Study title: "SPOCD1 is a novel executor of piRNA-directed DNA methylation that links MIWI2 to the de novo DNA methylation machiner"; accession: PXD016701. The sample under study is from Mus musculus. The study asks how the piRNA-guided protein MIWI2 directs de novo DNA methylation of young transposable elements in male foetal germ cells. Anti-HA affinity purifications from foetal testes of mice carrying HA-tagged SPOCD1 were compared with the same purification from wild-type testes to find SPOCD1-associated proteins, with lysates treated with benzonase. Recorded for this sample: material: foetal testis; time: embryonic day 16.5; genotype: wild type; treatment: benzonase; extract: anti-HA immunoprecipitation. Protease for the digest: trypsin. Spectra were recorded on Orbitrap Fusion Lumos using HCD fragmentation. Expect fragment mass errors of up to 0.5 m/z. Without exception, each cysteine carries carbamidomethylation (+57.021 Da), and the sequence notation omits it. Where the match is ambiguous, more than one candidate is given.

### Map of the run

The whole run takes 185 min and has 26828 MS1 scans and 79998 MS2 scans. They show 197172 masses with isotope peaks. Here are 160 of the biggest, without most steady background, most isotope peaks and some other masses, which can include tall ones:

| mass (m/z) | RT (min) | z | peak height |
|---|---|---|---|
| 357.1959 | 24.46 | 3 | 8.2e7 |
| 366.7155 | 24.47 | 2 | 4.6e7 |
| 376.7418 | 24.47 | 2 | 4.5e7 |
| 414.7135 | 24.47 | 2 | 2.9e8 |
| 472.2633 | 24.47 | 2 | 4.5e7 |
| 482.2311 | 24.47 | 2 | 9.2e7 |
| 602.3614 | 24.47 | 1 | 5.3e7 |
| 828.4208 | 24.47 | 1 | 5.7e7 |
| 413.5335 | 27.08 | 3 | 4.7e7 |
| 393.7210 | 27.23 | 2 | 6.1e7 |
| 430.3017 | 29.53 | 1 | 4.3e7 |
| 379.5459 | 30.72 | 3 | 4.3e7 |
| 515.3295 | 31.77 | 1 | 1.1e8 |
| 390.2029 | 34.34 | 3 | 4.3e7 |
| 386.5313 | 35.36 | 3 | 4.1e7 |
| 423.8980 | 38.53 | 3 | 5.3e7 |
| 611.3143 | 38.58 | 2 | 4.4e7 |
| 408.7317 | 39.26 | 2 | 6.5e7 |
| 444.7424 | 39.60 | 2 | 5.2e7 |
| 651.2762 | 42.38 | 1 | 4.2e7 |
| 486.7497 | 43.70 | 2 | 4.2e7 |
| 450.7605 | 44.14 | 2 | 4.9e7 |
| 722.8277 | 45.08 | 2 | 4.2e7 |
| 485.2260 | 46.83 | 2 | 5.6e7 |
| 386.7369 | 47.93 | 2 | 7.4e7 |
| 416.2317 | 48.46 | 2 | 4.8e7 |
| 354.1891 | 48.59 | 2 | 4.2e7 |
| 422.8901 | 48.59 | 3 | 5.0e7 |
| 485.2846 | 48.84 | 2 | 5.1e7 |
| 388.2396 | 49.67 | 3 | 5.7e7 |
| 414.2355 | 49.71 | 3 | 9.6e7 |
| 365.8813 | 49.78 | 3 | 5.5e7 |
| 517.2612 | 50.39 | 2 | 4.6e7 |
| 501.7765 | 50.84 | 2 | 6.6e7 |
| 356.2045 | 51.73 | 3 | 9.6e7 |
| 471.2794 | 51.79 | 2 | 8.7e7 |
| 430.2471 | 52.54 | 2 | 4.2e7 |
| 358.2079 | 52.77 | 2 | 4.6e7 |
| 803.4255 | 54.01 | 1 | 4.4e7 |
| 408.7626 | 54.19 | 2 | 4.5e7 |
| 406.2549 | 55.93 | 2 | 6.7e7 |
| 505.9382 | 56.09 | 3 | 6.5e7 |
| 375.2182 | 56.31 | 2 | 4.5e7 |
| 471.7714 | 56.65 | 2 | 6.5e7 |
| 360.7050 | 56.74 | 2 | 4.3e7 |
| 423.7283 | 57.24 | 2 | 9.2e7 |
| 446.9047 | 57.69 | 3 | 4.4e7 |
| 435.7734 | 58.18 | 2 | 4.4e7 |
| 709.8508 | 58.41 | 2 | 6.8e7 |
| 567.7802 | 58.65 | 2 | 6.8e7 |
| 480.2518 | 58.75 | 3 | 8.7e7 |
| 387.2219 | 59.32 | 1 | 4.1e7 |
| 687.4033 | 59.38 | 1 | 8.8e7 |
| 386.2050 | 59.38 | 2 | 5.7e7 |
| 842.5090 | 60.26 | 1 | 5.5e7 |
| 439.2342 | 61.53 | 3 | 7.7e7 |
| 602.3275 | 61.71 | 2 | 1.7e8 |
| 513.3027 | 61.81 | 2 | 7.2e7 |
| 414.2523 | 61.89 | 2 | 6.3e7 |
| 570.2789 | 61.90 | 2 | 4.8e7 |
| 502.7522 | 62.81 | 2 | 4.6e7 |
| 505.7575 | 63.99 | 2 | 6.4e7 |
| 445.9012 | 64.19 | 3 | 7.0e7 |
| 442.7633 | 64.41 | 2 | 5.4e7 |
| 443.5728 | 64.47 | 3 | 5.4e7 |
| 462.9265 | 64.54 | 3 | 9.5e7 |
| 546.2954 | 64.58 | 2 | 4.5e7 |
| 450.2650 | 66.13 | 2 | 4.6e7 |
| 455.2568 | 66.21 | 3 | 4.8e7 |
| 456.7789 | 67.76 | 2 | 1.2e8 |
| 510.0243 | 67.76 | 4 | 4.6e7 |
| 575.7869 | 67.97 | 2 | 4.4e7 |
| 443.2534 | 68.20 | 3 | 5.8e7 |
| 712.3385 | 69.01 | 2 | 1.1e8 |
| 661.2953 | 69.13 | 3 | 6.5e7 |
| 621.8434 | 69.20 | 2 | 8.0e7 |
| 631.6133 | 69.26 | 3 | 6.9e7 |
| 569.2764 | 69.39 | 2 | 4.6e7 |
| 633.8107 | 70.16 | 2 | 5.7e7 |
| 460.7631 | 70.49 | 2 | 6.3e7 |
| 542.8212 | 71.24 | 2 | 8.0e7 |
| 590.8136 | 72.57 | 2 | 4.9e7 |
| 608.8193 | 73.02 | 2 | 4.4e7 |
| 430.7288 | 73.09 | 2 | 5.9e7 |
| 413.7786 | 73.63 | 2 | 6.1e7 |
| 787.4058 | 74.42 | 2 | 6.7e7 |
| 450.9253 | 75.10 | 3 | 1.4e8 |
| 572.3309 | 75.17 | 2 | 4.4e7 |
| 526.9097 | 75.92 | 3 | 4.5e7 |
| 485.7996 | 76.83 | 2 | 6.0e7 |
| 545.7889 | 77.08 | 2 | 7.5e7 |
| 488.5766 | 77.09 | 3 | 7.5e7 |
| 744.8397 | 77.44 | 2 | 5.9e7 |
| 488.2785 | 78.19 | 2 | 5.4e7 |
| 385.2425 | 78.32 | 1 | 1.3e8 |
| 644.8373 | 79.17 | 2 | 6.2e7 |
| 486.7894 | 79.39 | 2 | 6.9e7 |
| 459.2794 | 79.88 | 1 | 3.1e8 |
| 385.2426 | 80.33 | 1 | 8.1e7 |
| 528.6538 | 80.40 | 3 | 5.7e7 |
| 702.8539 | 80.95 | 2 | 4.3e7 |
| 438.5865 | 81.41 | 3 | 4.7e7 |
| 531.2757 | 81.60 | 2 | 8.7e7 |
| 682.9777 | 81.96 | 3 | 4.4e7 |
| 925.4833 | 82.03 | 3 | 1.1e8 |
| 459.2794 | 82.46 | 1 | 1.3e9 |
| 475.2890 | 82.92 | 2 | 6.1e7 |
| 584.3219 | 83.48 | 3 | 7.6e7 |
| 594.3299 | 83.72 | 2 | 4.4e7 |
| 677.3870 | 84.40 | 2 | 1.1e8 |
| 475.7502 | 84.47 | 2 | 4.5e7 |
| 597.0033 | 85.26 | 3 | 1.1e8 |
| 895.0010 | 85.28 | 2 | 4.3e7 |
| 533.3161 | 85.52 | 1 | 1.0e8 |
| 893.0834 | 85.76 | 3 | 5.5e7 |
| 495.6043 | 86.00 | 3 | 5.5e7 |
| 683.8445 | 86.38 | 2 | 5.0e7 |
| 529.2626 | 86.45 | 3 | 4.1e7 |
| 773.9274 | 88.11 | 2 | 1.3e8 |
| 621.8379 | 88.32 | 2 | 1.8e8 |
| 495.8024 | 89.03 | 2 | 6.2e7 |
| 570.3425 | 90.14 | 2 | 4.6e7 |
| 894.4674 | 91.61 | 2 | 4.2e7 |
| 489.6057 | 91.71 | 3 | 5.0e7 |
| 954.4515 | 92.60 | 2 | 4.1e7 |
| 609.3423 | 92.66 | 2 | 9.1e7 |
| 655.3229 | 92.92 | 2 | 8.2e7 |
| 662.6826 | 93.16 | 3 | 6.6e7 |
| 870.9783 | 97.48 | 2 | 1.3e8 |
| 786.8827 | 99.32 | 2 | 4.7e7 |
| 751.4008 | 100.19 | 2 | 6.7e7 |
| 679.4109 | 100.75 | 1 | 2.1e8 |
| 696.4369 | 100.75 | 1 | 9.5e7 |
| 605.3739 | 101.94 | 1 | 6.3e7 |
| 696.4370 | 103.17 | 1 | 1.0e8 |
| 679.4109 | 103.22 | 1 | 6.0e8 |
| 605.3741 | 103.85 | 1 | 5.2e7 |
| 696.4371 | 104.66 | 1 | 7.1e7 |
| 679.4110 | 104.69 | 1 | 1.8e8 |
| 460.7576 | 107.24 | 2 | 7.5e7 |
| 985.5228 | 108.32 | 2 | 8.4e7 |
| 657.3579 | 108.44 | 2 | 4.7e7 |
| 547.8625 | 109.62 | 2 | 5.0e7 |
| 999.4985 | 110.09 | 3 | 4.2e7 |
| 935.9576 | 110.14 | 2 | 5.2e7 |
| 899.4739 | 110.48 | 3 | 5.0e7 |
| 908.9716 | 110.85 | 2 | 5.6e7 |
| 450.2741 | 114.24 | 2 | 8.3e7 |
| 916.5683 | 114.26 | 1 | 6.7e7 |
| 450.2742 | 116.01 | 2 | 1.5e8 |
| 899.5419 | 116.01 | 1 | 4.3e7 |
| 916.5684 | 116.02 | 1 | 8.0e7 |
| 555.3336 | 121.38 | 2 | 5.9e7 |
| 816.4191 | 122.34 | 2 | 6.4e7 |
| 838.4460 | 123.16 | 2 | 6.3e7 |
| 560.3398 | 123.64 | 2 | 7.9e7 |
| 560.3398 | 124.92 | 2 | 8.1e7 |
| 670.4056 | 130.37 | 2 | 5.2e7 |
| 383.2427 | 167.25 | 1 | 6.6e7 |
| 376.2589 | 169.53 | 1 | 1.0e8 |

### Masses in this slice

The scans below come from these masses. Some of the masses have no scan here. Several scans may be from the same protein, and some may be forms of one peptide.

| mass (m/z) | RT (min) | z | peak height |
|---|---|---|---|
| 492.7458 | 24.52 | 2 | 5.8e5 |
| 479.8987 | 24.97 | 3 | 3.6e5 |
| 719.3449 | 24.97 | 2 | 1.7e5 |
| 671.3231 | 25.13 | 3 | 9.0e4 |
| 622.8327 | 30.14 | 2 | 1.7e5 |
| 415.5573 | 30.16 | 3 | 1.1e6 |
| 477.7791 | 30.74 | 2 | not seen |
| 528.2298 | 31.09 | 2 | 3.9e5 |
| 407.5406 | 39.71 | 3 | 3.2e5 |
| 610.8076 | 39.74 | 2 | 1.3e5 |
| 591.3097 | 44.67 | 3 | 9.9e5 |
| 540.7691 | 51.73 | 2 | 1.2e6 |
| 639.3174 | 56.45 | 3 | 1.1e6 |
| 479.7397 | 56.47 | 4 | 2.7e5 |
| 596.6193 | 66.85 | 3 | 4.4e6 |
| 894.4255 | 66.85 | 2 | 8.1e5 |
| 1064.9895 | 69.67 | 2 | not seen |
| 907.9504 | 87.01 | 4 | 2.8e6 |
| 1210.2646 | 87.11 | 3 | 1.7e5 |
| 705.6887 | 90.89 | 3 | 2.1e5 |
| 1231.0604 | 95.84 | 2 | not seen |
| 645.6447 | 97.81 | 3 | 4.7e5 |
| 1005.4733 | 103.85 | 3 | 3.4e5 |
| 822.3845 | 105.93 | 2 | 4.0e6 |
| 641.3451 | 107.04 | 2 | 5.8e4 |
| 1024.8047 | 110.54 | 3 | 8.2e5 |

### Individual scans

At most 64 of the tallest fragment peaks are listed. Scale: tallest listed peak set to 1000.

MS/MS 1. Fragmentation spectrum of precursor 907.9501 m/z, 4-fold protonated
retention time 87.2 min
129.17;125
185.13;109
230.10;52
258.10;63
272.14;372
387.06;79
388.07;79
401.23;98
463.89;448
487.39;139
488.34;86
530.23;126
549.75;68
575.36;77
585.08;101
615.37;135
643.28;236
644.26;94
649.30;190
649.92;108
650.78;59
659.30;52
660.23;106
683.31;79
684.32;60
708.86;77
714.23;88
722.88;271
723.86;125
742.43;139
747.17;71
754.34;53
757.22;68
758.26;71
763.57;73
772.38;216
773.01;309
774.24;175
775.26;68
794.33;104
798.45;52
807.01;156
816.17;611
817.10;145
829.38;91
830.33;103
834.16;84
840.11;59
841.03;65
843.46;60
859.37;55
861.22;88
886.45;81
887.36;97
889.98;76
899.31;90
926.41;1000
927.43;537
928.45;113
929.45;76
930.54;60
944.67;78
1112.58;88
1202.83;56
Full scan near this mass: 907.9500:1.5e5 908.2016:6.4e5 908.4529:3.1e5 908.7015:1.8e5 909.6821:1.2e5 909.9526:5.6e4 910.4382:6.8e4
Fragment assignments:
ion	m/z
y2 +PR	272.14
y3 +E	401.23
y4 +E	530.23
y5 +L	643.28
y6 +V	742.43
y7 +S	829.38
y8 +P	926.41
y8(2+)	463.89
y10 +GE	1112.58
b4	388.07
b5 +V	487.39
b6 +K	615.37
b13(2+)	585.08
b14(2+) +E	649.30
b15(2+) +F	722.88
b16(2+) +V	772.38
b17(2+) +S	816.17
b19(2+) +PC	944.67
b24(2+)	1202.83
y15(2+) or b17-18(2+)	807.01
y5 iso1	644.26
y8 iso1	927.43
Top candidate: KSATVKPGTVGAAEFVSPCETGDNIGEPSVLEEPR
Confidence in the match: 99%

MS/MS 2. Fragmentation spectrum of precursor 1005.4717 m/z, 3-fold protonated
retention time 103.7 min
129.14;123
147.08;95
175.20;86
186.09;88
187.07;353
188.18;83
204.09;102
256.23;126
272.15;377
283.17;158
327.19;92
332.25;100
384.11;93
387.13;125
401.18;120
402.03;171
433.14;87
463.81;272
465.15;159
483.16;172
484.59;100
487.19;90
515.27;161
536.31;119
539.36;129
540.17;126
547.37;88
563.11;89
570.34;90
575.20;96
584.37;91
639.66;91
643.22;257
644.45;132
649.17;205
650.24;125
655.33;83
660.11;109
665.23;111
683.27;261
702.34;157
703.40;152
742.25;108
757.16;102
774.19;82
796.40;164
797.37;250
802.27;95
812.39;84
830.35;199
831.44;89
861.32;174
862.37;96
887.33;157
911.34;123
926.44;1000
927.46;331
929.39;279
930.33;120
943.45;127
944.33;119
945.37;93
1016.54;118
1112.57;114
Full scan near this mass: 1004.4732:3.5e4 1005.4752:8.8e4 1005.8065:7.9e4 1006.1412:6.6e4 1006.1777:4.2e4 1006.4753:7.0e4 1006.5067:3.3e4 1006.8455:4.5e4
Compared with scan 1, the neutral mass is about 614.38 Da lighter. The peaks in common include scan 1's y2, y3, y5, y6, y8, y8(2+) and y10.
Fragment assignments:
ion	m/z
y1 +R	175.20
y2 +P	272.15
y3 +E	401.18
y5 +LE	643.22
y6 +V	742.25
y8 +PS	926.44
y8(2+)	463.81
y10 +GE	1112.57
b6	483.16
b8 +AE	683.27
b9 +F	830.35
b10 +V	929.39
b11 +S	1016.54
b8-18	665.23
a4	327.19
a8	655.33
b6-18 or b10(2+)	465.15
y7-17 or b9-18	812.39
b9 iso1	831.44
y8 iso1	927.46
b10 iso1	930.33
Top candidate: PGTVGAAEFVSPCETGDNIGEPSVLEEPR
Confidence in the match: 90%

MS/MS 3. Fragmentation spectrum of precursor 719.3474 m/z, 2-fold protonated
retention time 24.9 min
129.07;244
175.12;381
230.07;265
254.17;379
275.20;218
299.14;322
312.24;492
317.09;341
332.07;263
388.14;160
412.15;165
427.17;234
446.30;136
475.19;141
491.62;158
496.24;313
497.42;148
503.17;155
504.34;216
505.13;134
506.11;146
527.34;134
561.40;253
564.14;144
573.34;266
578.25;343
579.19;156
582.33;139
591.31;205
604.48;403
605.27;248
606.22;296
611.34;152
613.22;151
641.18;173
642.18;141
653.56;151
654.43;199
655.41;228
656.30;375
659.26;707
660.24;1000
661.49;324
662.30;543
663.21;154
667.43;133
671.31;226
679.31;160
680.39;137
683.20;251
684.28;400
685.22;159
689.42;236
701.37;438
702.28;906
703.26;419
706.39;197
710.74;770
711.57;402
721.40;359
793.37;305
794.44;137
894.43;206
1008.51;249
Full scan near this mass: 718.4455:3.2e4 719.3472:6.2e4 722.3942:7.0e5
Fragment assignments:
ion	m/z
y1 +R	175.12
y2 +H	312.24
y4 +HE	578.25
y5 +K	706.39
y6 +S	793.37
y7 +T	894.43
y8 +N	1008.51
y9(2+) +I	561.40
y11(2+) +NS	662.30
b2 +DN	230.07
b3 +S	317.09
b3-18	299.14
b4-18	412.15
y4 iso1	579.19
y6 iso1	794.44
Top candidate: DNSINTSKHEHR
Confidence in the match: 99%

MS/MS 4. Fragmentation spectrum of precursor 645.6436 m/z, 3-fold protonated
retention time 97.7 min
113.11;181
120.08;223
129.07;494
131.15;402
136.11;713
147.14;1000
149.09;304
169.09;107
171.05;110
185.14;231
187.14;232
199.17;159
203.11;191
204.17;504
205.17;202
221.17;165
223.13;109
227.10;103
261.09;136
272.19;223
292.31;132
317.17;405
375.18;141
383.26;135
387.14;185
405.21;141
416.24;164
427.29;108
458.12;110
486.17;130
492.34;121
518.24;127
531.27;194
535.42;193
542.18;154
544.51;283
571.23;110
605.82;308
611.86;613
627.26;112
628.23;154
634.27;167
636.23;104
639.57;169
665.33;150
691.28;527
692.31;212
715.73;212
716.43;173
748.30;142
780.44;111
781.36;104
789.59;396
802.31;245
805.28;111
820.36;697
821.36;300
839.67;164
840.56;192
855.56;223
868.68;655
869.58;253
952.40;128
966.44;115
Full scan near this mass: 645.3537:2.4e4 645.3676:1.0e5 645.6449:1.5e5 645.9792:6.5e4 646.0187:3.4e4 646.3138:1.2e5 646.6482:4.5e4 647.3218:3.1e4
Fragment assignments:
ion	m/z
y1 +K	147.14
y2 +G	204.17
y3 +L	317.17
y4 +V	416.24
y5 +D	531.27
y6 +C	691.28
y7 +E	820.36
y8(2+) +Y	492.34
y11(2+) +DDG	636.23
b3 +YKL	405.21
b3(2+)	203.11
b4 +L	518.24
b5 +F	665.33
b6 +D	780.44
b8 +DG	952.40
y1-18	129.07
y7-18	802.31
y8-17	966.44
imm(F)	120.08
imm(Y)	136.11
y6 iso1	692.31
y7 iso1	821.36
Top candidate: YKLLFDDGYECDVLGK
Confidence in the match: 99%

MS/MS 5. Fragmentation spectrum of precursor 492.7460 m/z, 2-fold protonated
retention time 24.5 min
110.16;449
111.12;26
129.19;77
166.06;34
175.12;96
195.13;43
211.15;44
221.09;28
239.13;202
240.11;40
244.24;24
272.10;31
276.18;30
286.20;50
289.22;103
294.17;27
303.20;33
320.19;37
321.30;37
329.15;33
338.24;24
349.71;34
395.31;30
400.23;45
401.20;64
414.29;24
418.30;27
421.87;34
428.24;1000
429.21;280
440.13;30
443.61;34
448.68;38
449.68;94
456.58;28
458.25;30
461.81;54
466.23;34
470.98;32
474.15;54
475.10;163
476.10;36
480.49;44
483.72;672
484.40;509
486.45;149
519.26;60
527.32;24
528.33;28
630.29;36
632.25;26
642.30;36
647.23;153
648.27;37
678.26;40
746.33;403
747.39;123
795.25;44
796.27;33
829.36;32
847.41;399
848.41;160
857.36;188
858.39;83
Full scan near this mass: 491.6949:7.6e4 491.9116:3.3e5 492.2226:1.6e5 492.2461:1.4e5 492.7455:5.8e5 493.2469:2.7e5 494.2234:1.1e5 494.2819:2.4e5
Fragment assignments:
ion	m/z
y1 +R	175.12
y2 +N	289.22
y3 +E	418.30
y4 +T	519.26
y5 +Q	647.23
y6 +V	746.33
y7 +T	847.41
b2 +HT	239.13
b3 +V	338.24
b4 +Q	466.23
y2-17	272.10
y3-18	400.23
y3-17	401.20
y5-17	630.29
y7-18	829.36
b2-18	221.09
b3-18	320.19
b6-18	678.26
a2	211.15
parent-18(2+)	483.72
y5 iso1	648.27
y6 iso1	747.39
y7 iso1	848.41
Top candidate: HTVQTENR
Confidence in the match: 99%

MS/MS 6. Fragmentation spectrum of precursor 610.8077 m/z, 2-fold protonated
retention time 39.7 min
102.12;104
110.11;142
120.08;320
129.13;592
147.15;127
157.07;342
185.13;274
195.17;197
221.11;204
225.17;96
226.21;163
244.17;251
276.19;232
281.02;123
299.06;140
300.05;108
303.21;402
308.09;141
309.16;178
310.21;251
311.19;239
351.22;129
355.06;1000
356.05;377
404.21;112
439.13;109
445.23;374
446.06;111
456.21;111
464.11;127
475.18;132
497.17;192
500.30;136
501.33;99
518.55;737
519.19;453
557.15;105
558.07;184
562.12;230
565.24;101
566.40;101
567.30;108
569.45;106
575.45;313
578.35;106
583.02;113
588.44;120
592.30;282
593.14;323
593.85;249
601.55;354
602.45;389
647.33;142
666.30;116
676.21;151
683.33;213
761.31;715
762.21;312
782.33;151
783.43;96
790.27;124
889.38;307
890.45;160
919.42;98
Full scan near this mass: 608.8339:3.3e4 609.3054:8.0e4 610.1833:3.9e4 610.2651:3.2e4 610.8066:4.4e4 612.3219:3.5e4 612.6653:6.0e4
Fragment assignments:
ion	m/z
y1 +K	147.15
y2 +P	244.17
y3 +C	404.21
y5 +EN	647.33
y6 +N	761.31
y7 +K	889.38
y7(2+)	445.23
y8(2+) +F	519.19
y9(2+) +L	575.45
b2 +AL	185.13
y1-18	129.13
y2-18	226.21
y4-18	500.30
a2	157.07
parent-18(2+)	601.55
imm(F)	120.08
y6 iso1	762.21
y7 iso1	890.45
Top candidate: ALFKNENCPK
Confidence in the match: 99%

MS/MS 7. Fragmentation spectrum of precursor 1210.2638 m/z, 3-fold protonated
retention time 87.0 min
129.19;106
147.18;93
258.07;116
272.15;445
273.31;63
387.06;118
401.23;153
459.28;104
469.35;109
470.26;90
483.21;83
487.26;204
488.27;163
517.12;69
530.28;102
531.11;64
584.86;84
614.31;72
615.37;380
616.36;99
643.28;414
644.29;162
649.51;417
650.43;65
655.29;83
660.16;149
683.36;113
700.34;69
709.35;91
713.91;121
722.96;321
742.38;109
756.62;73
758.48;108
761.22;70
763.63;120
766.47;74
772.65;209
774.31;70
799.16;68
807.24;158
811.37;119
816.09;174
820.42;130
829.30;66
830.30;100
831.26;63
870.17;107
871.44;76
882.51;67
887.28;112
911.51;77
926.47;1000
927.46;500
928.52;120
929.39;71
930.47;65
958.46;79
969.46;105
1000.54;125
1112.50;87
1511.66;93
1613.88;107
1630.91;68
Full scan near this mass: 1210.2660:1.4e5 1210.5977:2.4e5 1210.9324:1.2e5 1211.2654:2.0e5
The same neutral mass as scan 1, in a different charge state and at about the same time. Shared peaks include that scan's y2, y3, y4, y5, y6, y7, y8 and y10.
Fragment assignments:
ion	m/z
y2 +PR	272.15
y3 +E	401.23
y4 +E	530.28
y5 +L	643.28
y6 +V	742.38
y7 +S	829.30
y8 +P	926.47
y10 +GE	1112.50
y14	1511.66
y14(2+)	756.62
y16(2+) +ET	871.44
b5	487.26
b6 +K	615.37
b10	969.46
b13(2+) +GAA	584.86
b14(2+) +E	649.51
b15(2+) +F	722.96
b16(2+) +V	772.65
b17 +S	1630.91
b17(2+)	816.09
y7-18	811.37
b5-18	469.35
b17-17	1613.88
a5	459.28
b6 iso1	616.36
y5 iso1	644.29
y8 iso1	927.46
Top candidate: KSATVKPGTVGAAEFVSPCETGDNIGEPSVLEEPR
Confidence in the match: 99%

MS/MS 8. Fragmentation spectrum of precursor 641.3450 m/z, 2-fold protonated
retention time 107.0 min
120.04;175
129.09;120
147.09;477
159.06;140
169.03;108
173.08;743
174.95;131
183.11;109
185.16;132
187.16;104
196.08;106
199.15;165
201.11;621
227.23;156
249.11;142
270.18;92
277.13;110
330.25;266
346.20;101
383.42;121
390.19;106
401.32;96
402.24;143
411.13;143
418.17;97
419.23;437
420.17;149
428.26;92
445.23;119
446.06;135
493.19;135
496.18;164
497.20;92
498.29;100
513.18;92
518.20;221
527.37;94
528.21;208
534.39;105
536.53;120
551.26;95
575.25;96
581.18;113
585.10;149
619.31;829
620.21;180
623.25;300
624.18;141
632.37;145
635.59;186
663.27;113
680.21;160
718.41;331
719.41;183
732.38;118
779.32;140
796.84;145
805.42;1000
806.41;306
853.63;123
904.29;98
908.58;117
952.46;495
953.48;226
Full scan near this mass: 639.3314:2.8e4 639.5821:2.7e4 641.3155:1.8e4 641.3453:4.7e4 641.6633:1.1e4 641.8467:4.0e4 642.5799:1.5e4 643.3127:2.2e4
Fragment assignments:
ion	m/z
y1 +R	174.95
y3 +PF	419.23
y4 +V	518.20
y5 +T	619.31
y6 +V	718.41
y7 +S	805.42
y8 +F	952.46
b2 +SL	201.11
b3 +E	330.25
b6 +FSV	663.27
y3-17	402.24
b2-18	183.11
a2	173.08
parent-18(2+)	632.37
imm(F)	120.04
y3 iso1	420.17
y5 iso1	620.21
y6 iso1	719.41
y7 iso1	806.41
y8 iso1	953.48
Top candidate: SLEFSVTVPFR
Confidence in the match: 99%

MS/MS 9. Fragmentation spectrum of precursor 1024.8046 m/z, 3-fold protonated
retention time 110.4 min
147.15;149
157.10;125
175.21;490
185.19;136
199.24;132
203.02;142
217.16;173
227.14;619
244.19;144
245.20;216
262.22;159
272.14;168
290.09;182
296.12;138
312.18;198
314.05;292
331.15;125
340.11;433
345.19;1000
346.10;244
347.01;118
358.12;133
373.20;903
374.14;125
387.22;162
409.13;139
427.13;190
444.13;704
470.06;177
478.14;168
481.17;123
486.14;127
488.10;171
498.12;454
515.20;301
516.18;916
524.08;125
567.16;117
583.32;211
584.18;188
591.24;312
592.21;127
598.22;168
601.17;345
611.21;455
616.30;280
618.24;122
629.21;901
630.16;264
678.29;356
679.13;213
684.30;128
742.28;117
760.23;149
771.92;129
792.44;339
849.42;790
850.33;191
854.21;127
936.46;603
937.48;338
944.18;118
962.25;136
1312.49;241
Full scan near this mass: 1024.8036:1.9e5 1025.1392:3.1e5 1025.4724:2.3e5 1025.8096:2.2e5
Fragment assignments:
ion	m/z
y1 +R	175.21
y3 +GL	345.19
y4 +V	444.13
y5 +F	591.24
y5(2+)	296.12
y6 +S	678.29
y7 +N	792.44
y8 +G	849.42
y9 +S	936.46
y13	1312.49
y15(2+) +GL	742.28
b2 +SD	203.02
b3 +S	290.09
b4 +P	387.22
b5 +E	516.18
b6 +I	629.21
y1-18	157.10
b3-18	272.14
b5-18	498.12
b6-18	611.21
y5 iso1	592.21
b6 iso1	630.16
y8 iso1	850.33
y9 iso1	937.48
Top candidate: SDSPEIPFQAATGSSDGLDSSSSGNSFVGLR
Confidence in the match: 99%

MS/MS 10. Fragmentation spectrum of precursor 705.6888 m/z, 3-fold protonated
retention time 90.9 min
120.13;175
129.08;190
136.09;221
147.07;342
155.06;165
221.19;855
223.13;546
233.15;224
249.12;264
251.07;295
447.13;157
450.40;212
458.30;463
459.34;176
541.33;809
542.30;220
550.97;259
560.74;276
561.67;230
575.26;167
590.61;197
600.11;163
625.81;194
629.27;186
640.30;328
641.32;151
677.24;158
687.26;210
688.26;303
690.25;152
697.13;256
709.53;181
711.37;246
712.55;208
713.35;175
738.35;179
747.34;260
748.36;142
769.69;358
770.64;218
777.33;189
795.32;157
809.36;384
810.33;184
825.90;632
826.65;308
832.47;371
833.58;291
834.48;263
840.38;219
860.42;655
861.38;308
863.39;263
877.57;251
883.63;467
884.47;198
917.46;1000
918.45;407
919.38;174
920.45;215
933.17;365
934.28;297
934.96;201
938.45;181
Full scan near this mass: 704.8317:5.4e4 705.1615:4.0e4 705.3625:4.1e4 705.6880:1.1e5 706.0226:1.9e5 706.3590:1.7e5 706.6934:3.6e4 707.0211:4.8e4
Fragment assignments:
ion	m/z
y1 +K	147.07
y4 +PLT	458.30
y6 +VT(+79.97)	738.35
y7 +A	809.36
y8 +E	938.45
y14(2+)	795.32
b5	690.25
b6 +G	747.34
b7 +L	860.42
b8 +G	917.46
y1-18	129.08
y5-98	541.33
y6-98	640.30
y7-98	711.37
y8-98	840.38
y8-18	920.45
y10-98(2+) or y9(2+)	550.97
imm(Y)	136.09
y5-98 iso1	542.30
y6-98 iso1	641.32
b6 iso1	748.36
y7 iso1	810.33
b7 iso1	861.38
b8 iso1	918.45
Top candidate: LREQYGLGPYEAVT(+79.97)PLTK
Confidence in the match: 95%

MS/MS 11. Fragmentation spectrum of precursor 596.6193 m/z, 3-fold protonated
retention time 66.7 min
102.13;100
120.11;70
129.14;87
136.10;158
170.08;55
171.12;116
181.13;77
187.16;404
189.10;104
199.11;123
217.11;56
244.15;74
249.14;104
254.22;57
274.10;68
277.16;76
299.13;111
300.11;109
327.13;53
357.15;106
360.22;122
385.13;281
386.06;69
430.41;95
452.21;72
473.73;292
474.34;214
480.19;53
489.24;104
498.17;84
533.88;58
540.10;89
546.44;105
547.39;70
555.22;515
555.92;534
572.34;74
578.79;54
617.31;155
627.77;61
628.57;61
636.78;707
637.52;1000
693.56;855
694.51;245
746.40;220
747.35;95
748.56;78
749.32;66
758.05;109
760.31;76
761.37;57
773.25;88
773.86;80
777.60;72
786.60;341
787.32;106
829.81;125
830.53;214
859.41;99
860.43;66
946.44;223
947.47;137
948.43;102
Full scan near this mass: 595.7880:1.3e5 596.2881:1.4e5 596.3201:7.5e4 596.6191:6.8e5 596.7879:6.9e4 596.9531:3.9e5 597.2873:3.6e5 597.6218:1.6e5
Fragment assignments:
ion	m/z
y3 +GQR	360.22
y4 +E	489.24
y5 +K	617.31
y6 +E	746.40
y7 +I	859.41
y7(2+)	430.41
y8 +S	946.44
y8(2+)	473.73
y9(2+) +Y	555.22
y10(2+) +Y	636.78
y11(2+) +L	693.56
y12(2+) +E	758.05
y13(2+) +G	786.60
y14(2+) +S	829.81
b2 +ES	217.11
b3 +G	274.10
y9-18(2+)	546.44
y10-18(2+)	627.77
b2-18	199.11
b4-18	385.13
b5-18	498.17
a1	102.13
a2	189.10
imm(Y)	136.10
b4-18 iso1	386.06
y6 iso1	747.35
y7 iso1	860.43
y8 iso1	947.47
Top candidate: ESGELYYSIEKEGQR
Confidence in the match: 99%

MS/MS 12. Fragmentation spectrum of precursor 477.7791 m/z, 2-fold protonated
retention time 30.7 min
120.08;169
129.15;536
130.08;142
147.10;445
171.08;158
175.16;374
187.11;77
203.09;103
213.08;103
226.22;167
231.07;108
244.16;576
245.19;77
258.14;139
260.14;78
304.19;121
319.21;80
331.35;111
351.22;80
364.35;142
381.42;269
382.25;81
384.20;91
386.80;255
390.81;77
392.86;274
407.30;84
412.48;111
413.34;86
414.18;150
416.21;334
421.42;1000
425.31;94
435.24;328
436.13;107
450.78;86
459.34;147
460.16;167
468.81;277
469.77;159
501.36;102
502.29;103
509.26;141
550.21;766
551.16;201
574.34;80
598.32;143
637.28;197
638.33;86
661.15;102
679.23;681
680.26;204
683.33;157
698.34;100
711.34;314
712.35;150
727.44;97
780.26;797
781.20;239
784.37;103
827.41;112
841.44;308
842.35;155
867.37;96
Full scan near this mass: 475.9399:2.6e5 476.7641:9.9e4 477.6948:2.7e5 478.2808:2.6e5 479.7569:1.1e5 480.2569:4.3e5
Fragment assignments:
ion	m/z
y1 +K	147.10
y2 +P	244.16
y4 +QH	509.26
y5 +K	637.28
y5(2+)	319.21
y6 +F	784.37
y6(2+)	392.86
y7 +G	841.44
y7(2+)	421.42
b2 +IG	171.08
b5 +FKQ	574.34
b6 +H	711.34
y1-18	129.15
parent-18(2+)	468.81
imm(F)	120.08
y5 iso1	638.33
b6 iso1	712.35
y7 iso1	842.35
Top candidate: IGFKQHPK
Confidence in the match: 99%

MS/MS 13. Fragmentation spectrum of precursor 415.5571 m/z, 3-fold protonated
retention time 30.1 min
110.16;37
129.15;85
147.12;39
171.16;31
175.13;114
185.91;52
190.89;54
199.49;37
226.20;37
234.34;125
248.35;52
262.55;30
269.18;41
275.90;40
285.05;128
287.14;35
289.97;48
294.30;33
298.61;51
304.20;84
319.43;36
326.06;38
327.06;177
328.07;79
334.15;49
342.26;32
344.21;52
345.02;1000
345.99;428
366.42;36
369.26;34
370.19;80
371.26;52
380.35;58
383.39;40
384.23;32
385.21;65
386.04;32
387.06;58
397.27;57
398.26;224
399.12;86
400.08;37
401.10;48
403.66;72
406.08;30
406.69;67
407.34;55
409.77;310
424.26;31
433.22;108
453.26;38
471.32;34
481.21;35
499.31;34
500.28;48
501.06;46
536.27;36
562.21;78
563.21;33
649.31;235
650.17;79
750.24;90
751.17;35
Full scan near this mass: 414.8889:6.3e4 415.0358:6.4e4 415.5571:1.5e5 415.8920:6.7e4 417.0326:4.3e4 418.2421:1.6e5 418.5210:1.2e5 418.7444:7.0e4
Fragment assignments:
ion	m/z
y1 +R	175.13
y2 +E	304.20
y3 +E	433.22
y4 +E	562.21
y5 +S	649.31
y6 +T	750.24
y7(2+) +P	424.26
b2 +RK	285.05
b3 +L	398.26
b7(2+)	406.69
y2-17	287.14
a1	129.15
a3	370.19
parent-18(3+)	409.77
y4 iso1	563.21
y5 iso1	650.17
y6 iso1	751.17
Top candidate: RKLPTSEEER
Confidence in the match: 99%

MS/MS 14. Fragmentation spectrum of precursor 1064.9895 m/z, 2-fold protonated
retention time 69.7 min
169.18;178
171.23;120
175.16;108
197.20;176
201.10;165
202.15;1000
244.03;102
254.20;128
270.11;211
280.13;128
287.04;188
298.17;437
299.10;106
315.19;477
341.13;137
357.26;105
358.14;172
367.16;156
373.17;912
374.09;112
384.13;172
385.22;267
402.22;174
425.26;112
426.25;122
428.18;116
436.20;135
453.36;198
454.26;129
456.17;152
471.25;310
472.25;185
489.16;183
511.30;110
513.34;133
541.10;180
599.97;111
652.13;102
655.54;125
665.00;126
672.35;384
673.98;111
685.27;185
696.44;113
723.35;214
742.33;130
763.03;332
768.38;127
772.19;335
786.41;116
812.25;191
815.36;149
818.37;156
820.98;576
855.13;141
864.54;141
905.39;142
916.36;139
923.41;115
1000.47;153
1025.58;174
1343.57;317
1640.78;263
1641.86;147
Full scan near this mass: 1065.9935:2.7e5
Fragment assignments:
ion	m/z
y1 +R	175.16
y3 +PT	373.17
y6 +STT(+79.97)	742.33
y8 +SS	916.36
y13	1343.57
y13(2+)	672.35
y16 +PVT	1640.78
y16(2+)	820.98
y17(2+) +S	864.54
b2 +SN	202.15
b3 +I	315.19
b4 +S	402.22
b5 +S	489.16
b7 +PV	685.27
b8 +T	786.41
y4-98	456.17
y8-98	818.37
y9-98	905.39
y14-98(2+)	673.98
y17-98(2+)	815.36
b3-17	298.17
b4-18	384.13
b4-17	385.22
b5-18	471.25
b8-18	768.38
a3	287.04
y16-98(2+) or y15(2+)	772.19
y3 iso1	374.09
y16 iso1	1641.86
Top candidate: SNISSPVTPTAASSSSTT(+79.97)PTR
Confidence in the match: 75%
Competing matches: SNISSPVTPTAASSSS(+79.97)TTPTR 10%; SNISSPVTPTAASSSSTTPT(+79.97)R 5%

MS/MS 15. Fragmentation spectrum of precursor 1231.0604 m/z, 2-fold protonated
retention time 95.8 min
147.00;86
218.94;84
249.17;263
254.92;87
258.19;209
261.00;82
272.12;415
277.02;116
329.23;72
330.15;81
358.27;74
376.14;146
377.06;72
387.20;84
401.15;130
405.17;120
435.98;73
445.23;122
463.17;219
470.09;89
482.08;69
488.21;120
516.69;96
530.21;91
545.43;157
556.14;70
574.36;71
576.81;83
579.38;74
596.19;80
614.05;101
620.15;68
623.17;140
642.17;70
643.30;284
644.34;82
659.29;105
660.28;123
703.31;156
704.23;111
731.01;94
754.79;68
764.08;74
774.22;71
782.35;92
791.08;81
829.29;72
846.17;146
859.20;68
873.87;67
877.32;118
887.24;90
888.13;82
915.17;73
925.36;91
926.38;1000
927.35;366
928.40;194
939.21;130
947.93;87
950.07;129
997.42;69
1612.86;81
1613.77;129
Against scan 2, the neutral mass is about 553.29 Da lighter. Shared peaks include that scan's y2, y3, y5 and y8. Moved by the same mass: that scan's b9 to 277.02 (b2 here), b10 to 376.14 (b3 here), b11 to 463.17 (b4 here).
Fragment assignments:
ion	m/z
y2 +PR	272.12
y3 +E	401.15
y4 +E	530.21
y5 +L	643.30
y7 +SV	829.29
y8 +P	926.38
y15	1612.86
b2 +EF	277.02
b3 +V	376.14
b4 +S	463.17
b3-18	358.27
b4-18	445.23
a2	249.17
y5 iso1	644.34
y8 iso1	927.35
Top candidate: EFVSPCETGDNIGEPSVLEEPR
Confidence in the match: 99%

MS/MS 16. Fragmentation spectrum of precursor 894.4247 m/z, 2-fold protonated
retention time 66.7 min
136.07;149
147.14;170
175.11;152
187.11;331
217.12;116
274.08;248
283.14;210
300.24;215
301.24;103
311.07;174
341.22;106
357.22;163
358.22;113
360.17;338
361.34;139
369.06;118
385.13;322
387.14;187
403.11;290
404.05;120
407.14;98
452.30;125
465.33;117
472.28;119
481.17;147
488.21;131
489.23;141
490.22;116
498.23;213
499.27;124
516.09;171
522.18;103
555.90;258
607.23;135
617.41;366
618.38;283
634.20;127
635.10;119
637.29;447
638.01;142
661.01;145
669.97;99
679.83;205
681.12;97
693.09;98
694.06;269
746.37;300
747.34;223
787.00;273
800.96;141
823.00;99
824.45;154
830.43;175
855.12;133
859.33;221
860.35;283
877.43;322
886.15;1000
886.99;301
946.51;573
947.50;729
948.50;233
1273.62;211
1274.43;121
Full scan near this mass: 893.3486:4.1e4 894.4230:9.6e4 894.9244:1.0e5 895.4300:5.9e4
Same neutral mass as scan 11, in a different charge state and at about the same time. The peaks in common include scan 11's b2, b3, y3, y4, y5, y6, y7 and y8.
Fragment assignments:
ion	m/z
y1 +R	175.11
y3 +GQ	360.17
y4 +E	489.23
y5 +K	617.41
y6 +E	746.37
y7 +I	859.33
y8 +S	946.51
y10(2+) +YY	637.29
b2 +ES	217.12
b3 +G	274.08
b4 +E	403.11
b5 +L	516.09
b4-18	385.13
b5-18	498.23
a5	488.21
imm(Y)	136.07
Top candidate: ESGELYYSIEKEGQR
Confidence in the match: 99%

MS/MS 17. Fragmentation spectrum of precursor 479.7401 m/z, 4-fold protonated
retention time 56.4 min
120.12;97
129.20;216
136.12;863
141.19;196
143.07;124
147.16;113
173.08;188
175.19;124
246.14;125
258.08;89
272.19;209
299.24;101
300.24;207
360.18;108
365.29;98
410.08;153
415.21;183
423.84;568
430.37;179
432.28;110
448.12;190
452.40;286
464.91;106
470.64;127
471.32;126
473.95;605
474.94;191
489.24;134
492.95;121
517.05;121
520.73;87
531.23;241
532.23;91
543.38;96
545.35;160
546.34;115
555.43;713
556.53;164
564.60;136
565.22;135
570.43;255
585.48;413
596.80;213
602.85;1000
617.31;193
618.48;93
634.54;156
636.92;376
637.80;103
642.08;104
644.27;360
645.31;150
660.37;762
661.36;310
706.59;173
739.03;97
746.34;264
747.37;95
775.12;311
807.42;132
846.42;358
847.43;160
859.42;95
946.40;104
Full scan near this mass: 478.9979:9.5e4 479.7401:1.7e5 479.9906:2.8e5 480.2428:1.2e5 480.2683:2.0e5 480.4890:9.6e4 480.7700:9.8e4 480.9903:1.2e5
Relative to scan 11, the neutral mass is about 128.10 Da heavier. The peaks in common include that scan's y5, y6, y7, y7(2+), y8, y8(2+), y9(2+) and y10(2+).
Fragment assignments:
ion	m/z
y1 +R	175.19
y3 +GQ	360.18
y4 +E	489.24
y5 +K	617.31
y6 +E	746.34
y7 +I	859.42
y7(2+)	430.37
y8 +S	946.40
y8(2+)	473.95
y9(2+) +Y	555.43
y10(2+) +Y	636.92
y15(3+)	596.80
b2 +KE	258.08
b3(2+) +S	173.08
b5 +GE	531.23
b6 +L	644.27
b10(2+)	585.48
b7 or b14(2+)	807.42
imm(Y)	136.12
b5 iso1	532.23
y5 iso1	618.48
b6 iso1	645.31
y6 iso1	747.37
Top candidate: KESGELYYSIEKEGQR
Confidence in the match: 99%

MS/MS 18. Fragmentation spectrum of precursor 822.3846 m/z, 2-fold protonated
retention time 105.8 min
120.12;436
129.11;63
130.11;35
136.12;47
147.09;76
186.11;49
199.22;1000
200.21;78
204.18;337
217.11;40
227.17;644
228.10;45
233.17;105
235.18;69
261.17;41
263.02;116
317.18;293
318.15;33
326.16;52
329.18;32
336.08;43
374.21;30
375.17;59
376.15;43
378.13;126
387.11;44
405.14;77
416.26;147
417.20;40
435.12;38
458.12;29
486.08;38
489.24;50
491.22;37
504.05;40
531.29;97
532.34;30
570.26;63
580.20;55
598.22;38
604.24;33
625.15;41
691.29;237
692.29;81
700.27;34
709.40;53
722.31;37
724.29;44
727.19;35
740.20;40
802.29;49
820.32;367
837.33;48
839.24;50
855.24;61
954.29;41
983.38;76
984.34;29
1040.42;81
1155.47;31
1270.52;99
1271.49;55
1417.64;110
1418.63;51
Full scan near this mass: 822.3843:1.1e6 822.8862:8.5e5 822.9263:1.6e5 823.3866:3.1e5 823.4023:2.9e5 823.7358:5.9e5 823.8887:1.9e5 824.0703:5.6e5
Compared with scan 4, the neutral mass is about 291.15 Da lighter. Recurring here: scan 4's y1, y2, y3, y4, y5, y6 and y7. Shifted by that mass: scan 4's b4 to 227.17 (b2 here), b5 to 374.21 (b3 here), b6 to 489.24 (b4 here).
Fragment assignments:
ion	m/z
y1 +K	147.09
y2 +G	204.18
y3 +L	317.18
y4 +V	416.26
y5 +D	531.29
y6 +C	691.29
y7 +E	820.32
y8 +Y	983.38
y9 +G	1040.42
y10 +D	1155.47
y11 +D	1270.52
y12 +F	1417.64
y12(2+)	709.40
b2 +LL	227.17
b3 +F	374.21
b4 +D	489.24
b5 +D	604.24
y1-18	129.11
y2-18	186.11
y7-18	802.29
a2	199.22
imm(F)	120.12
imm(Y)	136.12
y4 iso1	417.20
y5 iso1	532.34
y6 iso1	692.29
y8 iso1	984.34
y11 iso1	1271.49
y12 iso1	1418.63
Top candidate: LLFDDGYECDVLGK
Confidence in the match: 99%

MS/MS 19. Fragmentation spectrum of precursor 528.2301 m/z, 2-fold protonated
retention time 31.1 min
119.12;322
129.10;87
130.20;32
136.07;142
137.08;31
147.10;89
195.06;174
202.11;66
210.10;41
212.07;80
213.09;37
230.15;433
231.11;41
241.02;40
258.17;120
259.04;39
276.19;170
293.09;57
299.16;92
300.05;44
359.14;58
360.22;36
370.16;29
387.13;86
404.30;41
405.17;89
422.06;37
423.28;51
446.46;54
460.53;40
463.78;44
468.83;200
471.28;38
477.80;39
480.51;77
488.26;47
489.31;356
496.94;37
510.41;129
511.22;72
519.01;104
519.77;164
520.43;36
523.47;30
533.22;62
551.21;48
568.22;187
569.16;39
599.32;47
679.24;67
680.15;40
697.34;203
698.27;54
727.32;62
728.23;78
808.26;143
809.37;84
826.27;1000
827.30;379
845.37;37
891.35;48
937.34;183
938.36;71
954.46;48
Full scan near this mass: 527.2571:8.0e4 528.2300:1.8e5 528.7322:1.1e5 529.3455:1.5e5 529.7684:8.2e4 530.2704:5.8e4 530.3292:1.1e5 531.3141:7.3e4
Fragment assignments:
ion	m/z
y1 +K	147.10
y2 +E	276.19
y3 +E	405.17
y4 +Y	568.22
y5 +E	697.34
y6 +E	826.27
y7 +Q	954.46
y7(2+)	477.80
b2 +TQ	230.15
b3 +E	359.14
b4 +E	488.26
y1-18	129.10
y2-18	258.17
y3-18	387.13
y4-17	551.21
y5-18	679.24
y6-18	808.26
y7-17	937.34
y7-18(2+)	468.83
b2-18	212.07
b7-18	891.35
a2	202.11
parent-18(2+)	519.01
imm(Y)	136.07
y4 iso1	569.16
y5 iso1	698.27
y6-18 iso1	809.37
y6 iso1	827.30
y7-17 iso1	938.36
Top candidate: TQEEYEEK
Confidence in the match: 99%

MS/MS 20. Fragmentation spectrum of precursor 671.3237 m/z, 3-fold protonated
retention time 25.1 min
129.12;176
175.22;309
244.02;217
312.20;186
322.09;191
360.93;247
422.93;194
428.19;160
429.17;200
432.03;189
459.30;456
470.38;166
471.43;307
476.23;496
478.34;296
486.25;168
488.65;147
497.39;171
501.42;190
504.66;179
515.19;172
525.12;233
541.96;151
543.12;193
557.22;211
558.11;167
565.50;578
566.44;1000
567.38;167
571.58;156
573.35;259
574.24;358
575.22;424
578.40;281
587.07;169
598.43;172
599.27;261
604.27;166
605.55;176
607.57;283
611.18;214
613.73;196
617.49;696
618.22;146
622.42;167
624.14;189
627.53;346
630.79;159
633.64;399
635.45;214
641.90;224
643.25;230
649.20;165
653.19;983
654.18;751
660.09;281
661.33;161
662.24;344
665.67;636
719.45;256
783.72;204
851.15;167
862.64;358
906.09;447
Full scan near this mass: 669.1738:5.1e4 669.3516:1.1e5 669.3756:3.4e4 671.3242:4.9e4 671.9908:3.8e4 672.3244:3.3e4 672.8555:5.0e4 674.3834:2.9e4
Relative to scan 3, this peptide measures about 574.27 Da heavier. Recurring here: scan 3's y1, y2, y4 and y11(2+).
Fragment assignments:
ion	m/z
y1 +R	175.22
y2 +H	312.20
y4 +HE	578.40
y11(2+)	662.24
y12(2+) +D	719.45
y13(2+) +K	783.72
y15(2+) +SA	862.64
y16(2+) +S	906.09
y17(3+) +S	633.64
b6	575.22
b16(2+)	851.15
b5-18	429.17
parent-18(3+)	665.67
Top candidate: NSSSAKDNSINTSKHEHR
Confidence in the match: 99%

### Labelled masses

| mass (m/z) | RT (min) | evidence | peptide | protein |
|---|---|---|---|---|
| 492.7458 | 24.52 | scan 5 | HTVQTENR | Dnajb9 |
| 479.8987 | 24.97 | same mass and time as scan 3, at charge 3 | DNSINTSKHEHR | Vcan |
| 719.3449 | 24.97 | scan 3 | DNSINTSKHEHR | Vcan |
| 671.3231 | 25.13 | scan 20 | NSSSAKDNSINTSKHEHR | Vcan |
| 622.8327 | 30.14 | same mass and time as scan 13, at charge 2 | RKLPTSEEER | Tp53bp1 |
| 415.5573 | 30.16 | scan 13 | RKLPTSEEER | Tp53bp1 |
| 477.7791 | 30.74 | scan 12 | IGFKQHPK | Tp53bp1 |
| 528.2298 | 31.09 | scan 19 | TQEEYEEK | Vcan |
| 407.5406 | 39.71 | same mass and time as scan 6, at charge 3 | ALFKNENCPK | Larp4 |
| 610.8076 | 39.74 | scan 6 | ALFKNENCPK | Larp4 |
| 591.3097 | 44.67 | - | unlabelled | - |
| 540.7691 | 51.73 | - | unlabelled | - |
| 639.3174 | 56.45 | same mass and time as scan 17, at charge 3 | KESGELYYSIEKEGQR | Tp53bp1 |
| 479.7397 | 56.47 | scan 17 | KESGELYYSIEKEGQR | Tp53bp1 |
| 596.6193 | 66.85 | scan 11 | ESGELYYSIEKEGQR | Tp53bp1 |
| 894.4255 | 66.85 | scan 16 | ESGELYYSIEKEGQR | Tp53bp1 |
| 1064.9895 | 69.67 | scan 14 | SNISSPVTPTAASSSSTT(+79.97)PTR (site uncertain) | Tp53bp1 |
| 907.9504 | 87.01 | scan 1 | KSATVKPGTVGAAEFVSPCETGDNIGEPSVLEEPR | Tp53bp1 |
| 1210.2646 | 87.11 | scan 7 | KSATVKPGTVGAAEFVSPCETGDNIGEPSVLEEPR | Tp53bp1 |
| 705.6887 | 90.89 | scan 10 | LREQYGLGPYEAVT(+79.97)PLTK | Tp53bp1 |
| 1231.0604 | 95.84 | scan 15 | EFVSPCETGDNIGEPSVLEEPR | Tp53bp1 |
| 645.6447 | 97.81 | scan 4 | YKLLFDDGYECDVLGK | Tp53bp1 |
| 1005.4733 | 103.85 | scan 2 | PGTVGAAEFVSPCETGDNIGEPSVLEEPR | Tp53bp1 |
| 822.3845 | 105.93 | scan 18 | LLFDDGYECDVLGK | Tp53bp1 |
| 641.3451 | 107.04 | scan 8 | SLEFSVTVPFR | Ctag2l1 |
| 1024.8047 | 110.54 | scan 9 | SDSPEIPFQAATGSSDGLDSSSSGNSFVGLR | Tp53bp1 |

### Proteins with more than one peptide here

- Scans 1, 2, 4, 7, 9, 10, 11, 12, 13, 14, 15, 16, 17 and 18: 12 peptides of TP53-binding protein 1 (Tp53bp1, P70399). These scans cover residues 1457-1487, 1512-1527, 1560-1575, 1593-1610, 1628-1648, 1665-1674, 1682-1716 and 1954-1961 of its 1969 residues.
- Scans 3, 19 and 20: 3 peptides of Versican core protein (Vcan, Q62059). These scans cover residues 2721-2728 and 3331-3348 of its 3357 residues.